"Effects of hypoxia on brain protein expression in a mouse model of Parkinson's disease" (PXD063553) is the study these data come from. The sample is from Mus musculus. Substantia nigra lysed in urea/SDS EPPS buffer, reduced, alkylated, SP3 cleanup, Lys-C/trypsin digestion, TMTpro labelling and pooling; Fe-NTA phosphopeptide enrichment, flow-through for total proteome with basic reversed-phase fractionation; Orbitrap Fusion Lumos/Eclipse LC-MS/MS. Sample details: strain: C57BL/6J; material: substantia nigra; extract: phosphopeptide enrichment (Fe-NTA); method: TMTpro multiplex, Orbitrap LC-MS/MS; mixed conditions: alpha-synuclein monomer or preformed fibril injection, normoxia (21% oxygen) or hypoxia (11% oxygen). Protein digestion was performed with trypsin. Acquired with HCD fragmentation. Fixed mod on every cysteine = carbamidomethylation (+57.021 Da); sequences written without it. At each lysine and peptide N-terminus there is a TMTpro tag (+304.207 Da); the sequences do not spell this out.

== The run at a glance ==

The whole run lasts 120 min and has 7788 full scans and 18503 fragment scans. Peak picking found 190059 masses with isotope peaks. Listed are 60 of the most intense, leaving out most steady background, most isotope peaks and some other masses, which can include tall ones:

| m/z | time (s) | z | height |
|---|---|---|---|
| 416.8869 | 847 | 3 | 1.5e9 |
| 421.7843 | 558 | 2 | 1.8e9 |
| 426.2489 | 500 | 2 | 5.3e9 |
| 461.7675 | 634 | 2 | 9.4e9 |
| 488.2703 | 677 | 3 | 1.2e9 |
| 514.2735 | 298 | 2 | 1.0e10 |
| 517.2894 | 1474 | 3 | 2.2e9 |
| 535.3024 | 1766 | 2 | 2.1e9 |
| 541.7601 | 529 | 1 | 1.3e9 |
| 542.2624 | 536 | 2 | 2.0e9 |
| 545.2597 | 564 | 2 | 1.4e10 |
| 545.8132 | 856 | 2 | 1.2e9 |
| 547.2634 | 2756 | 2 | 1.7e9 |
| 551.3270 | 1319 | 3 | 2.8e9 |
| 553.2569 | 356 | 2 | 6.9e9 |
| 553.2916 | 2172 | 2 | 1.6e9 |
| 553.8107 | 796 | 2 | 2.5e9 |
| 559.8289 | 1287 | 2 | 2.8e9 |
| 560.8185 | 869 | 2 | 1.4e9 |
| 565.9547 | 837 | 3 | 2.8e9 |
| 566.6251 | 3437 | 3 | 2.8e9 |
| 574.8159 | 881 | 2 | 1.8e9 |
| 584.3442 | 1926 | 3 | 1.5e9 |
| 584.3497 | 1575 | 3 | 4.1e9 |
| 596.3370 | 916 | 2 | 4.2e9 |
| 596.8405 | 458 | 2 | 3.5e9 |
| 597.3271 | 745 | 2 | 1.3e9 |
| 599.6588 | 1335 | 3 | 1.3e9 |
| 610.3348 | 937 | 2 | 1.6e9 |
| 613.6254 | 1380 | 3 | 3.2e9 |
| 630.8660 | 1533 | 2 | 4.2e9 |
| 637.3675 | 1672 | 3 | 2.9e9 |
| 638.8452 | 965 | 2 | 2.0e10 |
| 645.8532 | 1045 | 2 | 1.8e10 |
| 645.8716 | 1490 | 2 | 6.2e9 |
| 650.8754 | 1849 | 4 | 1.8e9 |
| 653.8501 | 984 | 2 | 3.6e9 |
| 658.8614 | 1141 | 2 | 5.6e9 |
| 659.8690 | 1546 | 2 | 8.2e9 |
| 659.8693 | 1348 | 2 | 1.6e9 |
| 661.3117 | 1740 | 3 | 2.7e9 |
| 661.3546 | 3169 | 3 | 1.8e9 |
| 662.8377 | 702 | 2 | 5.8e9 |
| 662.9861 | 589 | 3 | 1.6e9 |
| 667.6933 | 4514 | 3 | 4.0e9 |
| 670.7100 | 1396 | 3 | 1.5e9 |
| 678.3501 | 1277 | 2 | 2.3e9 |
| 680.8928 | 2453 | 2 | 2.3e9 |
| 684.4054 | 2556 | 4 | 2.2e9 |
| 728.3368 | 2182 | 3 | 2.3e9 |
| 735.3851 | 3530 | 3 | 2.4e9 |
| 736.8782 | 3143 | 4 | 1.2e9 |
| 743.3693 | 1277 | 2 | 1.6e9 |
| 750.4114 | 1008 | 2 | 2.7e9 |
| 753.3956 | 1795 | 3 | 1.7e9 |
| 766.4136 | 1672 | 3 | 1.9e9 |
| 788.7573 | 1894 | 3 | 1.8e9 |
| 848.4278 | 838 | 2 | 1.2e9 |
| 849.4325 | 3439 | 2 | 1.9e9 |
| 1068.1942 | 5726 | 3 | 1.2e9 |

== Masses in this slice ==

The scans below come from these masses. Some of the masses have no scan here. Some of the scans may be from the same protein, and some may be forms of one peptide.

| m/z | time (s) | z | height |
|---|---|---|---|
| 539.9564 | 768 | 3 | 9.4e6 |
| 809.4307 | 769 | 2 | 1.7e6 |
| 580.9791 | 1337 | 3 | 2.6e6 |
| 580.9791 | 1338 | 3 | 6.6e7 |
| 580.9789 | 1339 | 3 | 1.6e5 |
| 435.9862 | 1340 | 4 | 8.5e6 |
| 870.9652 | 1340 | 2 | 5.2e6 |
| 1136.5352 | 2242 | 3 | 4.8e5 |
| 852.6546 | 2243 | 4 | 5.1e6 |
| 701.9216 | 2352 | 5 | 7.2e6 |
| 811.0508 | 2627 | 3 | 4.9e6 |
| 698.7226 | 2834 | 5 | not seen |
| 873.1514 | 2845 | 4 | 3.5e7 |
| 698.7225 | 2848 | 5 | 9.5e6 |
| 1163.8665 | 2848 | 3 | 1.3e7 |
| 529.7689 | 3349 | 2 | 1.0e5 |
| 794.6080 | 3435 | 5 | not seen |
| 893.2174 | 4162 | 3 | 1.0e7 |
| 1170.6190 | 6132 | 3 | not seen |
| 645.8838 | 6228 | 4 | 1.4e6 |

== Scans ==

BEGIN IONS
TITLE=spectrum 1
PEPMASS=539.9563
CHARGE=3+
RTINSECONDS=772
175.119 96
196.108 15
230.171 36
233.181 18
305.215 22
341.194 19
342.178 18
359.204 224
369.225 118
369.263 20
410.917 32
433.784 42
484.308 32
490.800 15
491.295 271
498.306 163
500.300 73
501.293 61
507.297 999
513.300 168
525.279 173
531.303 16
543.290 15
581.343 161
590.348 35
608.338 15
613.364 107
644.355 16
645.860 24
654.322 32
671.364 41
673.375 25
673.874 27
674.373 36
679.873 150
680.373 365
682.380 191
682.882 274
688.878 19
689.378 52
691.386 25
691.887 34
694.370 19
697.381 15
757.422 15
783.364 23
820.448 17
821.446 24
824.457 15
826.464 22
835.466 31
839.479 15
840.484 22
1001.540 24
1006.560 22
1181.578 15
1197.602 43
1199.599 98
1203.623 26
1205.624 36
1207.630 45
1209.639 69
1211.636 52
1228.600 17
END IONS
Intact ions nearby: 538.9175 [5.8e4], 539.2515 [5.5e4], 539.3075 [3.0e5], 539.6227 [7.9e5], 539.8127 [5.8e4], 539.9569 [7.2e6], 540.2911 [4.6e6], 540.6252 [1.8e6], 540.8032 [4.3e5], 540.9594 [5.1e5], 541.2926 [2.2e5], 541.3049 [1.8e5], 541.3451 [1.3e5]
Fragment annotation:
  175.119 y1 +R
  359.204 y3 +PS
  369.263 b1++ +K
  433.784 b2++ +E
  498.306 b3++ +E
  341.194 y3-H2O
  342.178 y3-NH3
  525.279 y5-H3PO4
  654.322 y6-H3PO4
  783.364 y7-H3PO4
  581.343 b5-H3PO4++
  507.297 parent-H3PO4+++
  305.215 cleaved tag
First choice: KEEPS[+79.9663]PSR (high, 98%)
From: Adenylyl cyclase-associated protein 2 (Cap2, Q9CYT6)

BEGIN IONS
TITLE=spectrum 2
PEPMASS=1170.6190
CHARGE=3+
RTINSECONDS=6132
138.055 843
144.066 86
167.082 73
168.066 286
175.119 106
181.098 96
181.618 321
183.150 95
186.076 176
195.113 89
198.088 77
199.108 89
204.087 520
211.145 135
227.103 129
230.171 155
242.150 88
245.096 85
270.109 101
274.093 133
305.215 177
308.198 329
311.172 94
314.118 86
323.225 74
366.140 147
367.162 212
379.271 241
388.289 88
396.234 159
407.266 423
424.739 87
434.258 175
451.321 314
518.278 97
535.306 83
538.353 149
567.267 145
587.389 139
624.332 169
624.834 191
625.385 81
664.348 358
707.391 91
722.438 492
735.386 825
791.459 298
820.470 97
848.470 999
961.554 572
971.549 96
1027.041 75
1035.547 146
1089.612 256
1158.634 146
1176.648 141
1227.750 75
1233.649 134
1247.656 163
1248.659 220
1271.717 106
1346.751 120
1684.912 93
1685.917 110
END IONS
Fragment annotation:
  451.321 y1 +K
  538.353 y2 +S
  625.385 y3 +S
  722.438 y4 +P
  567.267 y7++ +PM[+15.9949]S[+79.9663]
  434.258 b1 +E
  535.306 b2 +T
  664.348 b3 +E
  735.386 b4 +A
  848.470 b5 +L
  961.554 b6 +L
  1089.612 b7 +Q
  1176.648 b8 +S
  1346.751 b10 +IG
  791.459 y5-H3PO4
  396.234 y5-H3PO4++
  1035.547 y7-H3PO4
  518.278 y7-H3PO4++
  1233.649 y9-H3PO4
  1158.634 b8-H2O
  1271.717 b9-H2O
  707.391 a4
  820.470 a5
  181.098 int. PT-H2O
  183.150 int. PL-CO
  195.113 int. PP
  199.108 int. PT
  211.145 int. PL
  227.103 int. PE
  242.150 int. LQ
  245.096 int. PM[+15.9949]
  308.198 int. PPL
  407.266 int. PPLV
  305.215 cleaved tag
First choice: ETEALLQSIGISPEPPLVPTPM[+15.9949]S[+79.9663]PSSK (high, 99%)
From: Cytoplasmic dynein 1 intermediate chain 1 (Dync1i1, O88485)

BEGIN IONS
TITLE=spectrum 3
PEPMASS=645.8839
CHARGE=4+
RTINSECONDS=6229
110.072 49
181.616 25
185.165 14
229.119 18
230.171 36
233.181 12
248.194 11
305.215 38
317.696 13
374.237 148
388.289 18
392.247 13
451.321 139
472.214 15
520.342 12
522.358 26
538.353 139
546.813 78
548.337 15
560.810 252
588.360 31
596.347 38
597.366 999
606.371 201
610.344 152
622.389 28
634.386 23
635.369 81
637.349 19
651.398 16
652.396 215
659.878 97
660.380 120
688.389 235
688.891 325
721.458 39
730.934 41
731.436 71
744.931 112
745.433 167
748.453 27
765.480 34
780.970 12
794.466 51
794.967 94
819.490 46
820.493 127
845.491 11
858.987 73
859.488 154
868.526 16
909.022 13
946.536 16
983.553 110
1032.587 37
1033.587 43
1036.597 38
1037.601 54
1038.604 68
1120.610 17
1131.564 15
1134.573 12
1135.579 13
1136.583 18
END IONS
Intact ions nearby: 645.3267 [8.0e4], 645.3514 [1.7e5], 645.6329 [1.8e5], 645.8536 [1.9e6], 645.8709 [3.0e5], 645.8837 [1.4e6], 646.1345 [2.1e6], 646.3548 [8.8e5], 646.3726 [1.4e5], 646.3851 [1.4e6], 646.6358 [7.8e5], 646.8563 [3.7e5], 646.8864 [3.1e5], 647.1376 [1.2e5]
Fragment annotation:
  451.321 y1 +K
  538.353 y2 +S
  652.396 y3 +N
  765.480 y4 +I
  622.389 b3 +FGL
  721.458 b4 +V
  868.526 b5 +F
  983.553 b6 +D
  1120.610 b7 +H
  560.810 b7++
  610.344 b8++ +V
  659.878 b9++ +V
  688.389 b10++ +G
  744.931 b11++ +I
  794.466 b12++ +V
  858.987 b13++ +E
  520.342 y2-H2O
  634.386 y3-H2O
  635.369 y3-NH3
  317.696 y3-H2O++
  748.453 y4-NH3
  374.237 y4-H2O++
  229.119 int. VE
  110.072 H immonium
  305.215 cleaved tag
  660.380 b9++ isotope
  688.891 b10++ isotope
  745.433 b11++ isotope
  794.967 b12++ isotope
First choice: FGLVFDHVVGIVEVINSK (high, 99%)
From: Adenylyl cyclase-associated protein 2 (Cap2, Q9CYT6)

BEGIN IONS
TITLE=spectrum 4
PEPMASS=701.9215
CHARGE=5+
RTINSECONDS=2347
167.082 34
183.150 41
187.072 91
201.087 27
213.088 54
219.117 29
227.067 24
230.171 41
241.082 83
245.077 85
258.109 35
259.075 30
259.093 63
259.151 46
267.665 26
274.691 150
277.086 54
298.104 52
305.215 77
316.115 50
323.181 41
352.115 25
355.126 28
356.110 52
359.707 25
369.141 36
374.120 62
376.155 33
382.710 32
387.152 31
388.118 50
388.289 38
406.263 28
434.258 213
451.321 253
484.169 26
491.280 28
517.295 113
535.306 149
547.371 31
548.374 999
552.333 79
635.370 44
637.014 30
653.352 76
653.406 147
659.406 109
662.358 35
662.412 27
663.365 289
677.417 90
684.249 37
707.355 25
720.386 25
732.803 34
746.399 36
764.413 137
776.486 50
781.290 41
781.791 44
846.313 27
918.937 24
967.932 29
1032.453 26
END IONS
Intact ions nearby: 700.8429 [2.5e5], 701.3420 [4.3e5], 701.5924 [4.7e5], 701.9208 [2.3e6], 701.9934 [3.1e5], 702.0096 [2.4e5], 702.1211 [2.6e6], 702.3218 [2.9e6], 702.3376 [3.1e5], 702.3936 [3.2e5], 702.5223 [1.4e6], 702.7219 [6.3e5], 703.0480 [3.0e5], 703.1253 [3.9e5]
Fragment annotation:
  451.321 y1 +K
  548.374 y2 +P
  274.691 y2++
  677.417 y3 +E
  776.486 y4 +V
  434.258 b1 +E
  535.306 b2 +T
  663.365 b3 +Q
  764.413 b4 +T
  659.406 y3-H2O
  517.295 b2-H2O
  746.399 b4-H2O
  967.932 b14-NH3++
  1032.453 b15-NH3++
  406.263 a1
  635.370 a3
  227.067 int. ED-H2O
  241.082 int. EE-H2O
  245.077 int. ED
  259.075 int. EM[+15.9949]-H2O
  259.093 int. EE
  277.086 int. EM[+15.9949]
  356.110 int. EED-H2O
  374.120 int. EED
  376.155 int. EM[+15.9949]V
  305.215 cleaved tag
First choice: ETQTPLATHQS[+79.9663]EEDEEDEEM[+15.9949]VEPK (low, 60%) or ETQTPLAT[+79.9663]HQSEEDEEDEEM[+15.9949]VEPK (very low, 25%)
From: Cytoplasmic dynein 1 intermediate chain 1 (Dync1i1, O88485)

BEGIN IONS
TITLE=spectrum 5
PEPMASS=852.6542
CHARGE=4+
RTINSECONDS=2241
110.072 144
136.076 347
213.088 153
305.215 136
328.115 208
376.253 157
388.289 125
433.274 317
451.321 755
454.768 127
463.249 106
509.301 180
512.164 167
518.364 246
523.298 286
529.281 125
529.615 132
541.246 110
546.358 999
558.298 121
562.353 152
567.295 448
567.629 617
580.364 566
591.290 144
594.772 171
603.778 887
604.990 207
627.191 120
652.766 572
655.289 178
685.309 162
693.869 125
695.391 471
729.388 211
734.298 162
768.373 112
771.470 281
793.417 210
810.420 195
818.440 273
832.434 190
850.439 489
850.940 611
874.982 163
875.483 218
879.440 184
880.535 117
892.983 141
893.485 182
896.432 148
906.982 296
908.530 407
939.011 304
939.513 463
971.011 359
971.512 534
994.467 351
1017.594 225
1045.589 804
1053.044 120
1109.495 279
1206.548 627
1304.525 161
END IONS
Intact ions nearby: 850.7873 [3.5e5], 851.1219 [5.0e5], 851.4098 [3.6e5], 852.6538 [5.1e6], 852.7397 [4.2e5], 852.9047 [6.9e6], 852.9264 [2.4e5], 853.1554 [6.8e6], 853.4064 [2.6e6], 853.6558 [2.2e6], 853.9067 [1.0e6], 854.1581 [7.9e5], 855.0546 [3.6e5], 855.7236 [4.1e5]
Fragment annotation:
  451.321 y1 +K
  580.364 y2 +E
  695.391 y3 +D
  810.420 y4 +D
  1304.525 y8
  652.766 y8++
  734.298 y9++ +Y
  376.253 b1 +A
  433.274 b2 +G
  546.358 b3 +I
  771.470 b5 +PQ
  908.530 b6 +H
  454.768 b6++
  1045.589 b7 +H
  523.298 b7++
  693.869 b10++ +PPM[+15.9949]
  729.388 b11++ +A
  793.417 b12++ +Q
  529.281 b12+++
  850.439 b13++ +N
  567.295 b13+++
  906.982 b14++ +L
  604.990 b14+++
  971.011 b15++ +Q
  562.353 y2-H2O
  879.440 y5-H3PO4
  994.467 y6-H3PO4
  1109.495 y7-H3PO4
  1206.548 y8-H3PO4
  603.778 y8-H3PO4++
  685.309 y9-H3PO4++
  518.364 a3
  880.535 a6
  1017.594 a7
  213.088 int. PD
  328.115 int. PDD
  541.246 int. PPM[+15.9949]AQ
  655.289 int. PPM[+15.9949]AQN
  110.072 H immonium
  136.076 Y immonium
  305.215 cleaved tag
  529.615 b12+++ isotope
  567.629 b13+++ isotope
  850.940 b13++ isotope
  971.512 b15++ isotope
First choice: AGIPQHHPPM[+15.9949]AQNLQYPDDS[+79.9663]DDEK (high, 99%)
From: Nectin-1 (Nectin1, Q9JKF6)

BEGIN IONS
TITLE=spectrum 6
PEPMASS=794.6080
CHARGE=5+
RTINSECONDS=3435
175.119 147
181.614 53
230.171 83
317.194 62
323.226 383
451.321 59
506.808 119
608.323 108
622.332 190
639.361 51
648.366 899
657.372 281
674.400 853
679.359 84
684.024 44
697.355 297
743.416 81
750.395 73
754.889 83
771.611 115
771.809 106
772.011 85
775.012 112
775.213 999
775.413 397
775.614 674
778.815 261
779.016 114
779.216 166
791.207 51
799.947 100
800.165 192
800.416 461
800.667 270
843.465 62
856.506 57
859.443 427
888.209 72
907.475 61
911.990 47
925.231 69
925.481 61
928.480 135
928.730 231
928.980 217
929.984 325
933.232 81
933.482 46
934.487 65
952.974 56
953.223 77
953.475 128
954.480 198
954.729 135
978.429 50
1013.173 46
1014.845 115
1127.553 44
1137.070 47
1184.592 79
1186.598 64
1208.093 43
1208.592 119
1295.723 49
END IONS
Fragment annotation: no ion series assigned
First choice: unknown

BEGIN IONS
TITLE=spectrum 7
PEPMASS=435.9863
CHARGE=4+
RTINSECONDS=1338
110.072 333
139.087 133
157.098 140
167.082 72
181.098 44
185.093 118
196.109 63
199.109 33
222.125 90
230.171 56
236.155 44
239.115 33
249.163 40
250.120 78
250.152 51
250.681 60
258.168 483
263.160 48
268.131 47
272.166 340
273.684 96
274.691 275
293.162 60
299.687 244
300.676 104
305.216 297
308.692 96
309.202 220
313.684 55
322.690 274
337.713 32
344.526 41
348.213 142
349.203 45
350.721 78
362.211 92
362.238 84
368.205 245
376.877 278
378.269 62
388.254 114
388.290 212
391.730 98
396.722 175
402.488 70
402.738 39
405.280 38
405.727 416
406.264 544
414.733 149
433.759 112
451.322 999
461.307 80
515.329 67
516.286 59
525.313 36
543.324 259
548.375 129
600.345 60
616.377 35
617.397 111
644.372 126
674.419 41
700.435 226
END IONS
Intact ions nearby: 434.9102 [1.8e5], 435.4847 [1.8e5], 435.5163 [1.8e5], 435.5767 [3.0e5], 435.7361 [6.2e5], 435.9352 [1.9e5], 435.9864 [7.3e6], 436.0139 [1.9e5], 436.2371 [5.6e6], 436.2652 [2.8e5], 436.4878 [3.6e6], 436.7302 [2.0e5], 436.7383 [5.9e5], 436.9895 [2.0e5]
Fragment annotation:
  451.322 y1 +K
  548.375 y2 +P
  274.691 y2++
  406.264 b1 +T
  543.324 b2 +H
  272.166 b2++
  644.372 b3 +T
  322.690 b3++
  414.733 b5++ +PS
  617.397 y3-H3PO4
  309.202 y3-H3PO4++
  525.313 b2-H2O
  263.160 b2-H2O++
  313.684 b3-H2O++
  362.211 b4-H2O++
  405.727 b5-H2O++
  378.269 a1
  515.329 a2
  616.377 a3
  157.098 int. PS-CO
  167.082 int. PS-H2O
  181.098 int. TP-H2O
  185.093 int. PS
  199.109 int. TP
  239.115 int. HT
  110.072 H immonium
  305.216 cleaved tag
First choice: THTPSPTS[+79.9663]PK (fairly high, 85%) or THTPS[+79.9663]PTSPK (very low, 15%)
From: Adenylyl cyclase-associated protein 2 (Cap2, Q9CYT6)

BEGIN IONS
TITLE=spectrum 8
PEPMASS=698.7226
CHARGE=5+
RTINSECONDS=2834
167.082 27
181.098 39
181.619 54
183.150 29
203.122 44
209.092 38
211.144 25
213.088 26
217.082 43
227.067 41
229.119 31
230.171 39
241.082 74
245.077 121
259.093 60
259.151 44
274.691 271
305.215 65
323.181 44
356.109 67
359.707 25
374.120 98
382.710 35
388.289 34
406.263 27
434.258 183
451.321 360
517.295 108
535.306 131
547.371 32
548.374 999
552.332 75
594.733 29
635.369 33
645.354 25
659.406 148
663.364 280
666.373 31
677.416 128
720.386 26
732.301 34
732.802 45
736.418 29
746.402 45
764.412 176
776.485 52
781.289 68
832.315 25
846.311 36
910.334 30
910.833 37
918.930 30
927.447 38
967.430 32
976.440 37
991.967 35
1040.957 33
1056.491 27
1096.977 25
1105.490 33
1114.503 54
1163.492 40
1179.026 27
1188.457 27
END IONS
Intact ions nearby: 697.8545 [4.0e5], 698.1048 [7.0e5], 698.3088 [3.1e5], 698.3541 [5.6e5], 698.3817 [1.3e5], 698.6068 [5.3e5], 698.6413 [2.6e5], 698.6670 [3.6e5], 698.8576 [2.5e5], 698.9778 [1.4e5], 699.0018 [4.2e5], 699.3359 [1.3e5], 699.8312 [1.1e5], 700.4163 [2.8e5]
Fragment annotation:
  451.321 y1 +K
  548.374 y2 +P
  274.691 y2++
  677.416 y3 +E
  776.485 y4 +V
  434.258 b1 +E
  535.306 b2 +T
  663.364 b3 +Q
  764.412 b4 +T
  918.930 b13++
  976.440 b14++ +D
  1040.957 b15++ +E
  659.406 y3-H2O
  517.295 b2-H2O
  645.354 b3-H2O
  746.402 b4-H2O
  927.447 b14-H3PO4++
  967.430 b14-H2O++
  991.967 b15-H3PO4++
  1056.491 b16-H3PO4++
  406.263 a1
  635.369 a3
  736.418 a4
  183.150 int. PL-CO
  211.144 int. PL
  217.082 int. ED-CO
  227.067 int. ED-H2O
  229.119 int. VE
  241.082 int. EE-H2O
  245.077 int. ED
  259.093 int. EE
  356.109 int. EED-H2O
  374.120 int. EED
  305.215 cleaved tag
First choice: ETQTPLATHQS[+79.9663]EEDEEDEEMVEPK (medium, 65%) or ETQTPLAT[+79.9663]HQSEEDEEDEEMVEPK (very low, 30%)
From: Cytoplasmic dynein 1 intermediate chain 1 (Dync1i1, O88485)

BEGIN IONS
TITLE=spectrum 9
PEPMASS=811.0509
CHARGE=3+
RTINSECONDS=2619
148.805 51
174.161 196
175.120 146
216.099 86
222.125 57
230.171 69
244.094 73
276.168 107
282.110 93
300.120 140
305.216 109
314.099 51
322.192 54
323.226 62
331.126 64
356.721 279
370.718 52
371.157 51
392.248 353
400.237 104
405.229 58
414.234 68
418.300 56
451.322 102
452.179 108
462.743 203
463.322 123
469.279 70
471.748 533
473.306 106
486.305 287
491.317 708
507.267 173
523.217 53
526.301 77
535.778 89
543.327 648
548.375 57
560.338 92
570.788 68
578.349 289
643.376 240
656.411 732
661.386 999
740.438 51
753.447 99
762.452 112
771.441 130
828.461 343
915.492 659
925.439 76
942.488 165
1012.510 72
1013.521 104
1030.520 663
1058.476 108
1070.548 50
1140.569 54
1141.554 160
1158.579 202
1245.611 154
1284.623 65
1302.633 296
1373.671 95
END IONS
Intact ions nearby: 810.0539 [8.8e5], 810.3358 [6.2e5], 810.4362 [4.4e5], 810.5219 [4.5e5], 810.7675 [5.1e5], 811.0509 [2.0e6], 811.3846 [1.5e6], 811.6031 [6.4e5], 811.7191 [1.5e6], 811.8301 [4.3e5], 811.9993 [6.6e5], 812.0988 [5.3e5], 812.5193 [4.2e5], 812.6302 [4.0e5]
Fragment annotation:
  175.120 y1 +R
  276.168 y2 +T
  486.305 y4 +PL
  543.327 y5 +G
  656.411 y6 +L
  771.441 y7 +D
  828.461 y8 +G
  915.492 y9 +S
  1030.520 y10 +D
  1158.579 y11 +Q
  1245.611 y12 +S
  1302.633 y13 +G
  1373.671 y14 +A
  392.248 b1 +S
  491.317 b2 +V
  578.349 b3 +S
  1058.476 b7
  469.279 y4-NH3
  526.301 y5-NH3
  1012.510 y10-H2O
  1140.569 y11-H2O
  1141.554 y11-NH3
  570.788 y11-H2O++
  1284.623 y13-H2O
  473.306 b2-H2O
  560.338 b3-H2O
  661.386 b4-H3PO4
  925.439 b6-H2O
  463.322 a2
  216.099 int. SQ
  244.094 int. QD
  282.110 int. PSD-H2O
  300.120 int. PSD
  331.126 int. SQD
  371.157 int. PSDA
  305.216 cleaved tag
First choice: SVST[+79.9663]PSDAGSQDSGDLGPLTR (fairly high, 95%)
From: Cytoplasmic dynein 1 intermediate chain 1 (Dync1i1, O88485)

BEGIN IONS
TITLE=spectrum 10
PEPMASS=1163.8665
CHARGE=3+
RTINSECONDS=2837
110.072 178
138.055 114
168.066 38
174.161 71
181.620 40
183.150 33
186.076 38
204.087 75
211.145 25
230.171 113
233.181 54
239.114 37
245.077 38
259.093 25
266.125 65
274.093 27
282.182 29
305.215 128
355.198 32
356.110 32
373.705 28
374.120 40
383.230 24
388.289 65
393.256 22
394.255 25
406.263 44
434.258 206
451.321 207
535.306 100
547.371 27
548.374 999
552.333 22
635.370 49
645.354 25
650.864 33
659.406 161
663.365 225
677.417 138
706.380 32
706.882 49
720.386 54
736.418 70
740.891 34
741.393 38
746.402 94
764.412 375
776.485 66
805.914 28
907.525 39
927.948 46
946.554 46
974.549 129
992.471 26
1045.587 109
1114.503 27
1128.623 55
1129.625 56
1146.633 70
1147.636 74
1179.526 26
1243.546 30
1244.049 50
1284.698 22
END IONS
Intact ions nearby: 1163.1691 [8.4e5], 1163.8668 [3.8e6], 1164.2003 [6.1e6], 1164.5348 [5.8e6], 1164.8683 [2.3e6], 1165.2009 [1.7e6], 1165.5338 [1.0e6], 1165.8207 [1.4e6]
Fragment annotation:
  451.321 y1 +K
  548.374 y2 +P
  677.417 y3 +E
  776.485 y4 +V
  907.525 y5 +M
  434.258 b1 +E
  535.306 b2 +T
  663.365 b3 +Q
  764.412 b4 +T
  974.549 b6 +PL
  1045.587 b7 +A
  1146.633 b8 +T
  706.380 b10++ +HQ
  659.406 y3-H2O
  645.354 b3-H2O
  746.402 b4-H2O
  1128.623 b8-H2O
  740.891 b11-H3PO4++
  406.263 a1
  635.370 a3
  736.418 a4
  946.554 a6
  183.150 int. PL-CO
  211.145 int. PL
  239.114 int. TH
  245.077 int. ED
  259.093 int. EE
  266.125 int. HQ
  282.182 int. PLA
  356.110 int. EED-H2O
  374.120 int. EED
  383.230 int. TPLA
  110.072 H immonium
  305.215 cleaved tag
  706.882 b10++ isotope
  741.393 b11-H3PO4++ isotope
  1129.625 b8-H2O isotope
  1147.636 b8 isotope
First choice: ETQTPLATHQS[+79.9663]EEDEEDEEMVEPK (high, 99%)
From: Cytoplasmic dynein 1 intermediate chain 1 (Dync1i1, O88485)

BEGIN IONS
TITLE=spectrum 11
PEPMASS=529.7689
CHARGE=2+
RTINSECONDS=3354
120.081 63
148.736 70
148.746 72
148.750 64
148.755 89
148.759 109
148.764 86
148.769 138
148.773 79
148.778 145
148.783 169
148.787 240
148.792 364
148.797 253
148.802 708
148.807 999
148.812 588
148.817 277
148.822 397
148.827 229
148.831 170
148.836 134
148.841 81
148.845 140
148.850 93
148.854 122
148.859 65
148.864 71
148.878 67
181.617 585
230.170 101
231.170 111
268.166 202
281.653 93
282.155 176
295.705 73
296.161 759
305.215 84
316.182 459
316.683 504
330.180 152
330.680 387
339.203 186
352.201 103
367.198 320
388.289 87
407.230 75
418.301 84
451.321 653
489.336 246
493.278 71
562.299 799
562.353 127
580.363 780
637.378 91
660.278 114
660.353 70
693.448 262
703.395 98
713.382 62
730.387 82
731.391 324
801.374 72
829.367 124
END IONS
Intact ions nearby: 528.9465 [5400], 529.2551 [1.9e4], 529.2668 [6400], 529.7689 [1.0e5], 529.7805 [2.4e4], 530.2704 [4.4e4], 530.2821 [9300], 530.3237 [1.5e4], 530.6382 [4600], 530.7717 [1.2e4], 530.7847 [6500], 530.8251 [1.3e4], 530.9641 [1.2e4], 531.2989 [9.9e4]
Fragment annotation:
  231.170 y2 +VL
  493.278 b2 +GM
  660.278 b3 +S[+79.9663]
  562.299 b3-H3PO4
  730.387 b5-H3PO4
  305.215 cleaved tag
First choice: GMS[+79.9663]PAVL (fairly high, 90%)
From: Elongator complex protein 6 (Elp6, Q8BK75)

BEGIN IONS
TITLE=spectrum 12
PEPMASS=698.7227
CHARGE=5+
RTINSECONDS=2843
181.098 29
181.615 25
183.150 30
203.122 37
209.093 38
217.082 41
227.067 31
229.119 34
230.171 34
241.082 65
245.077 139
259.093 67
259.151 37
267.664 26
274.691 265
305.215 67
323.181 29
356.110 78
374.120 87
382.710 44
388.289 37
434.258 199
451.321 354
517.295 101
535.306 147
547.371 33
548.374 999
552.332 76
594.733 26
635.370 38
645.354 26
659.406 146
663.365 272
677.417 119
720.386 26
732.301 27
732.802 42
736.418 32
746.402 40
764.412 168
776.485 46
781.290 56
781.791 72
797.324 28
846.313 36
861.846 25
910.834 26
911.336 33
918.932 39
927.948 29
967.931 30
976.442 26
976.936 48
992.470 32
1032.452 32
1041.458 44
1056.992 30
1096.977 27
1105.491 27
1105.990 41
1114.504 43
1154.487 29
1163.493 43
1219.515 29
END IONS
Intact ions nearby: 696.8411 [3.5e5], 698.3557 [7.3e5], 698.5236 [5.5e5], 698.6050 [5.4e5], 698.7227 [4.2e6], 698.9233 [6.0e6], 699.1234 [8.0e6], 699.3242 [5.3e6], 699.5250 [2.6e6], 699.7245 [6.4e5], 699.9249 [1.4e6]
Same neutral mass as scan 10, in a different charge state and at about the same time. Recurring here: that scan's b1, b2, b3, b4, y1, y2, y3 and y4.
Fragment annotation:
  451.321 y1 +K
  548.374 y2 +P
  274.691 y2++
  677.417 y3 +E
  776.485 y4 +V
  434.258 b1 +E
  535.306 b2 +T
  663.365 b3 +Q
  764.412 b4 +T
  976.442 b14++
  659.406 y3-H2O
  517.295 b2-H2O
  645.354 b3-H2O
  746.402 b4-H2O
  967.931 b14-NH3++
  1032.452 b15-NH3++
  1154.487 b17-NH3++
  635.370 a3
  736.418 a4
  217.082 int. ED-CO
  227.067 int. ED-H2O
  229.119 int. VE
  241.082 int. EE-H2O
  245.077 int. ED
  259.093 int. EE
  356.110 int. EED-H2O
  374.120 int. EED
  305.215 cleaved tag
  976.936 b14++ isotope
First choice: ETQTPLATHQS[+79.9663]EEDEEDEEMVEPK (low, 60%) or ETQTPLAT[+79.9663]HQSEEDEEDEEMVEPK (very low, 30%)
From: Cytoplasmic dynein 1 intermediate chain 1 (Dync1i1, O88485)

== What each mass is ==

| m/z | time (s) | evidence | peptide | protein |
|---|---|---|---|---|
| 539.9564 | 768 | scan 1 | KEEPS[+79.9663]PSR | Cap2 |
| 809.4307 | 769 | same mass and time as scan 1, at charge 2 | KEEPS[+79.9663]PSR | Cap2 |
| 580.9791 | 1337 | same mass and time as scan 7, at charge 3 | THTPSPTS[+79.9663]PK (site uncertain) | Cap2 |
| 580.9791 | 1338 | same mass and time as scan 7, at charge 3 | THTPSPTS[+79.9663]PK (site uncertain) | Cap2 |
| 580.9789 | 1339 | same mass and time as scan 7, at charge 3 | THTPSPTS[+79.9663]PK (site uncertain) | Cap2 |
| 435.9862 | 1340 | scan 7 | THTPSPTS[+79.9663]PK (site uncertain) | Cap2 |
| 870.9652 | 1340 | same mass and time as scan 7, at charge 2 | THTPSPTS[+79.9663]PK (site uncertain) | Cap2 |
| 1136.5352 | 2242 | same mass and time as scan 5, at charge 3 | AGIPQHHPPM[+15.9949]AQNLQYPDDS[+79.9663]DDEK | Nectin1 |
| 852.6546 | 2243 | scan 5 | AGIPQHHPPM[+15.9949]AQNLQYPDDS[+79.9663]DDEK | Nectin1 |
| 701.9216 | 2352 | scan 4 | ETQTPLATHQS[+79.9663]EEDEEDEEM[+15.9949]VEPK (site uncertain) | Dync1i1 |
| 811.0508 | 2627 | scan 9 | SVST[+79.9663]PSDAGSQDSGDLGPLTR | Dync1i1 |
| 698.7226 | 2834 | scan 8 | ETQTPLATHQS[+79.9663]EEDEEDEEMVEPK (site uncertain) | Dync1i1 |
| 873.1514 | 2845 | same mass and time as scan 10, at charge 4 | ETQTPLATHQS[+79.9663]EEDEEDEEMVEPK | Dync1i1 |
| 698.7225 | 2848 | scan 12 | ETQTPLATHQS[+79.9663]EEDEEDEEMVEPK (site uncertain) | Dync1i1 |
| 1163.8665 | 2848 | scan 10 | ETQTPLATHQS[+79.9663]EEDEEDEEMVEPK | Dync1i1 |
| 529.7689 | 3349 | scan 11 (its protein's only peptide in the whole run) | GMS[+79.9663]PAVL | Elp6 (rests on one peptide) |
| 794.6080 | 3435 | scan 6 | no label | - |
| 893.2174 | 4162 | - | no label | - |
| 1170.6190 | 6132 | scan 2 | ETEALLQSIGISPEPPLVPTPM[+15.9949]S[+79.9663]PSSK | Dync1i1 |
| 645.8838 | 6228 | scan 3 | FGLVFDHVVGIVEVINSK | Cap2 |

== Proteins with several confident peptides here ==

- Scans 1, 3 and 7: 3 peptides of Adenylyl cyclase-associated protein 2 (Cap2, Q9CYT6). These scans cover residues 253-260, 304-313 and 380-397 of its 476 residues.
- Scans 2, 4, 8, 9, 10 and 12: 3 peptides of Cytoplasmic dynein 1 intermediate chain 1 (Dync1i1, O88485). These scans cover residues 58-105 and 152-175 of its 628 residues.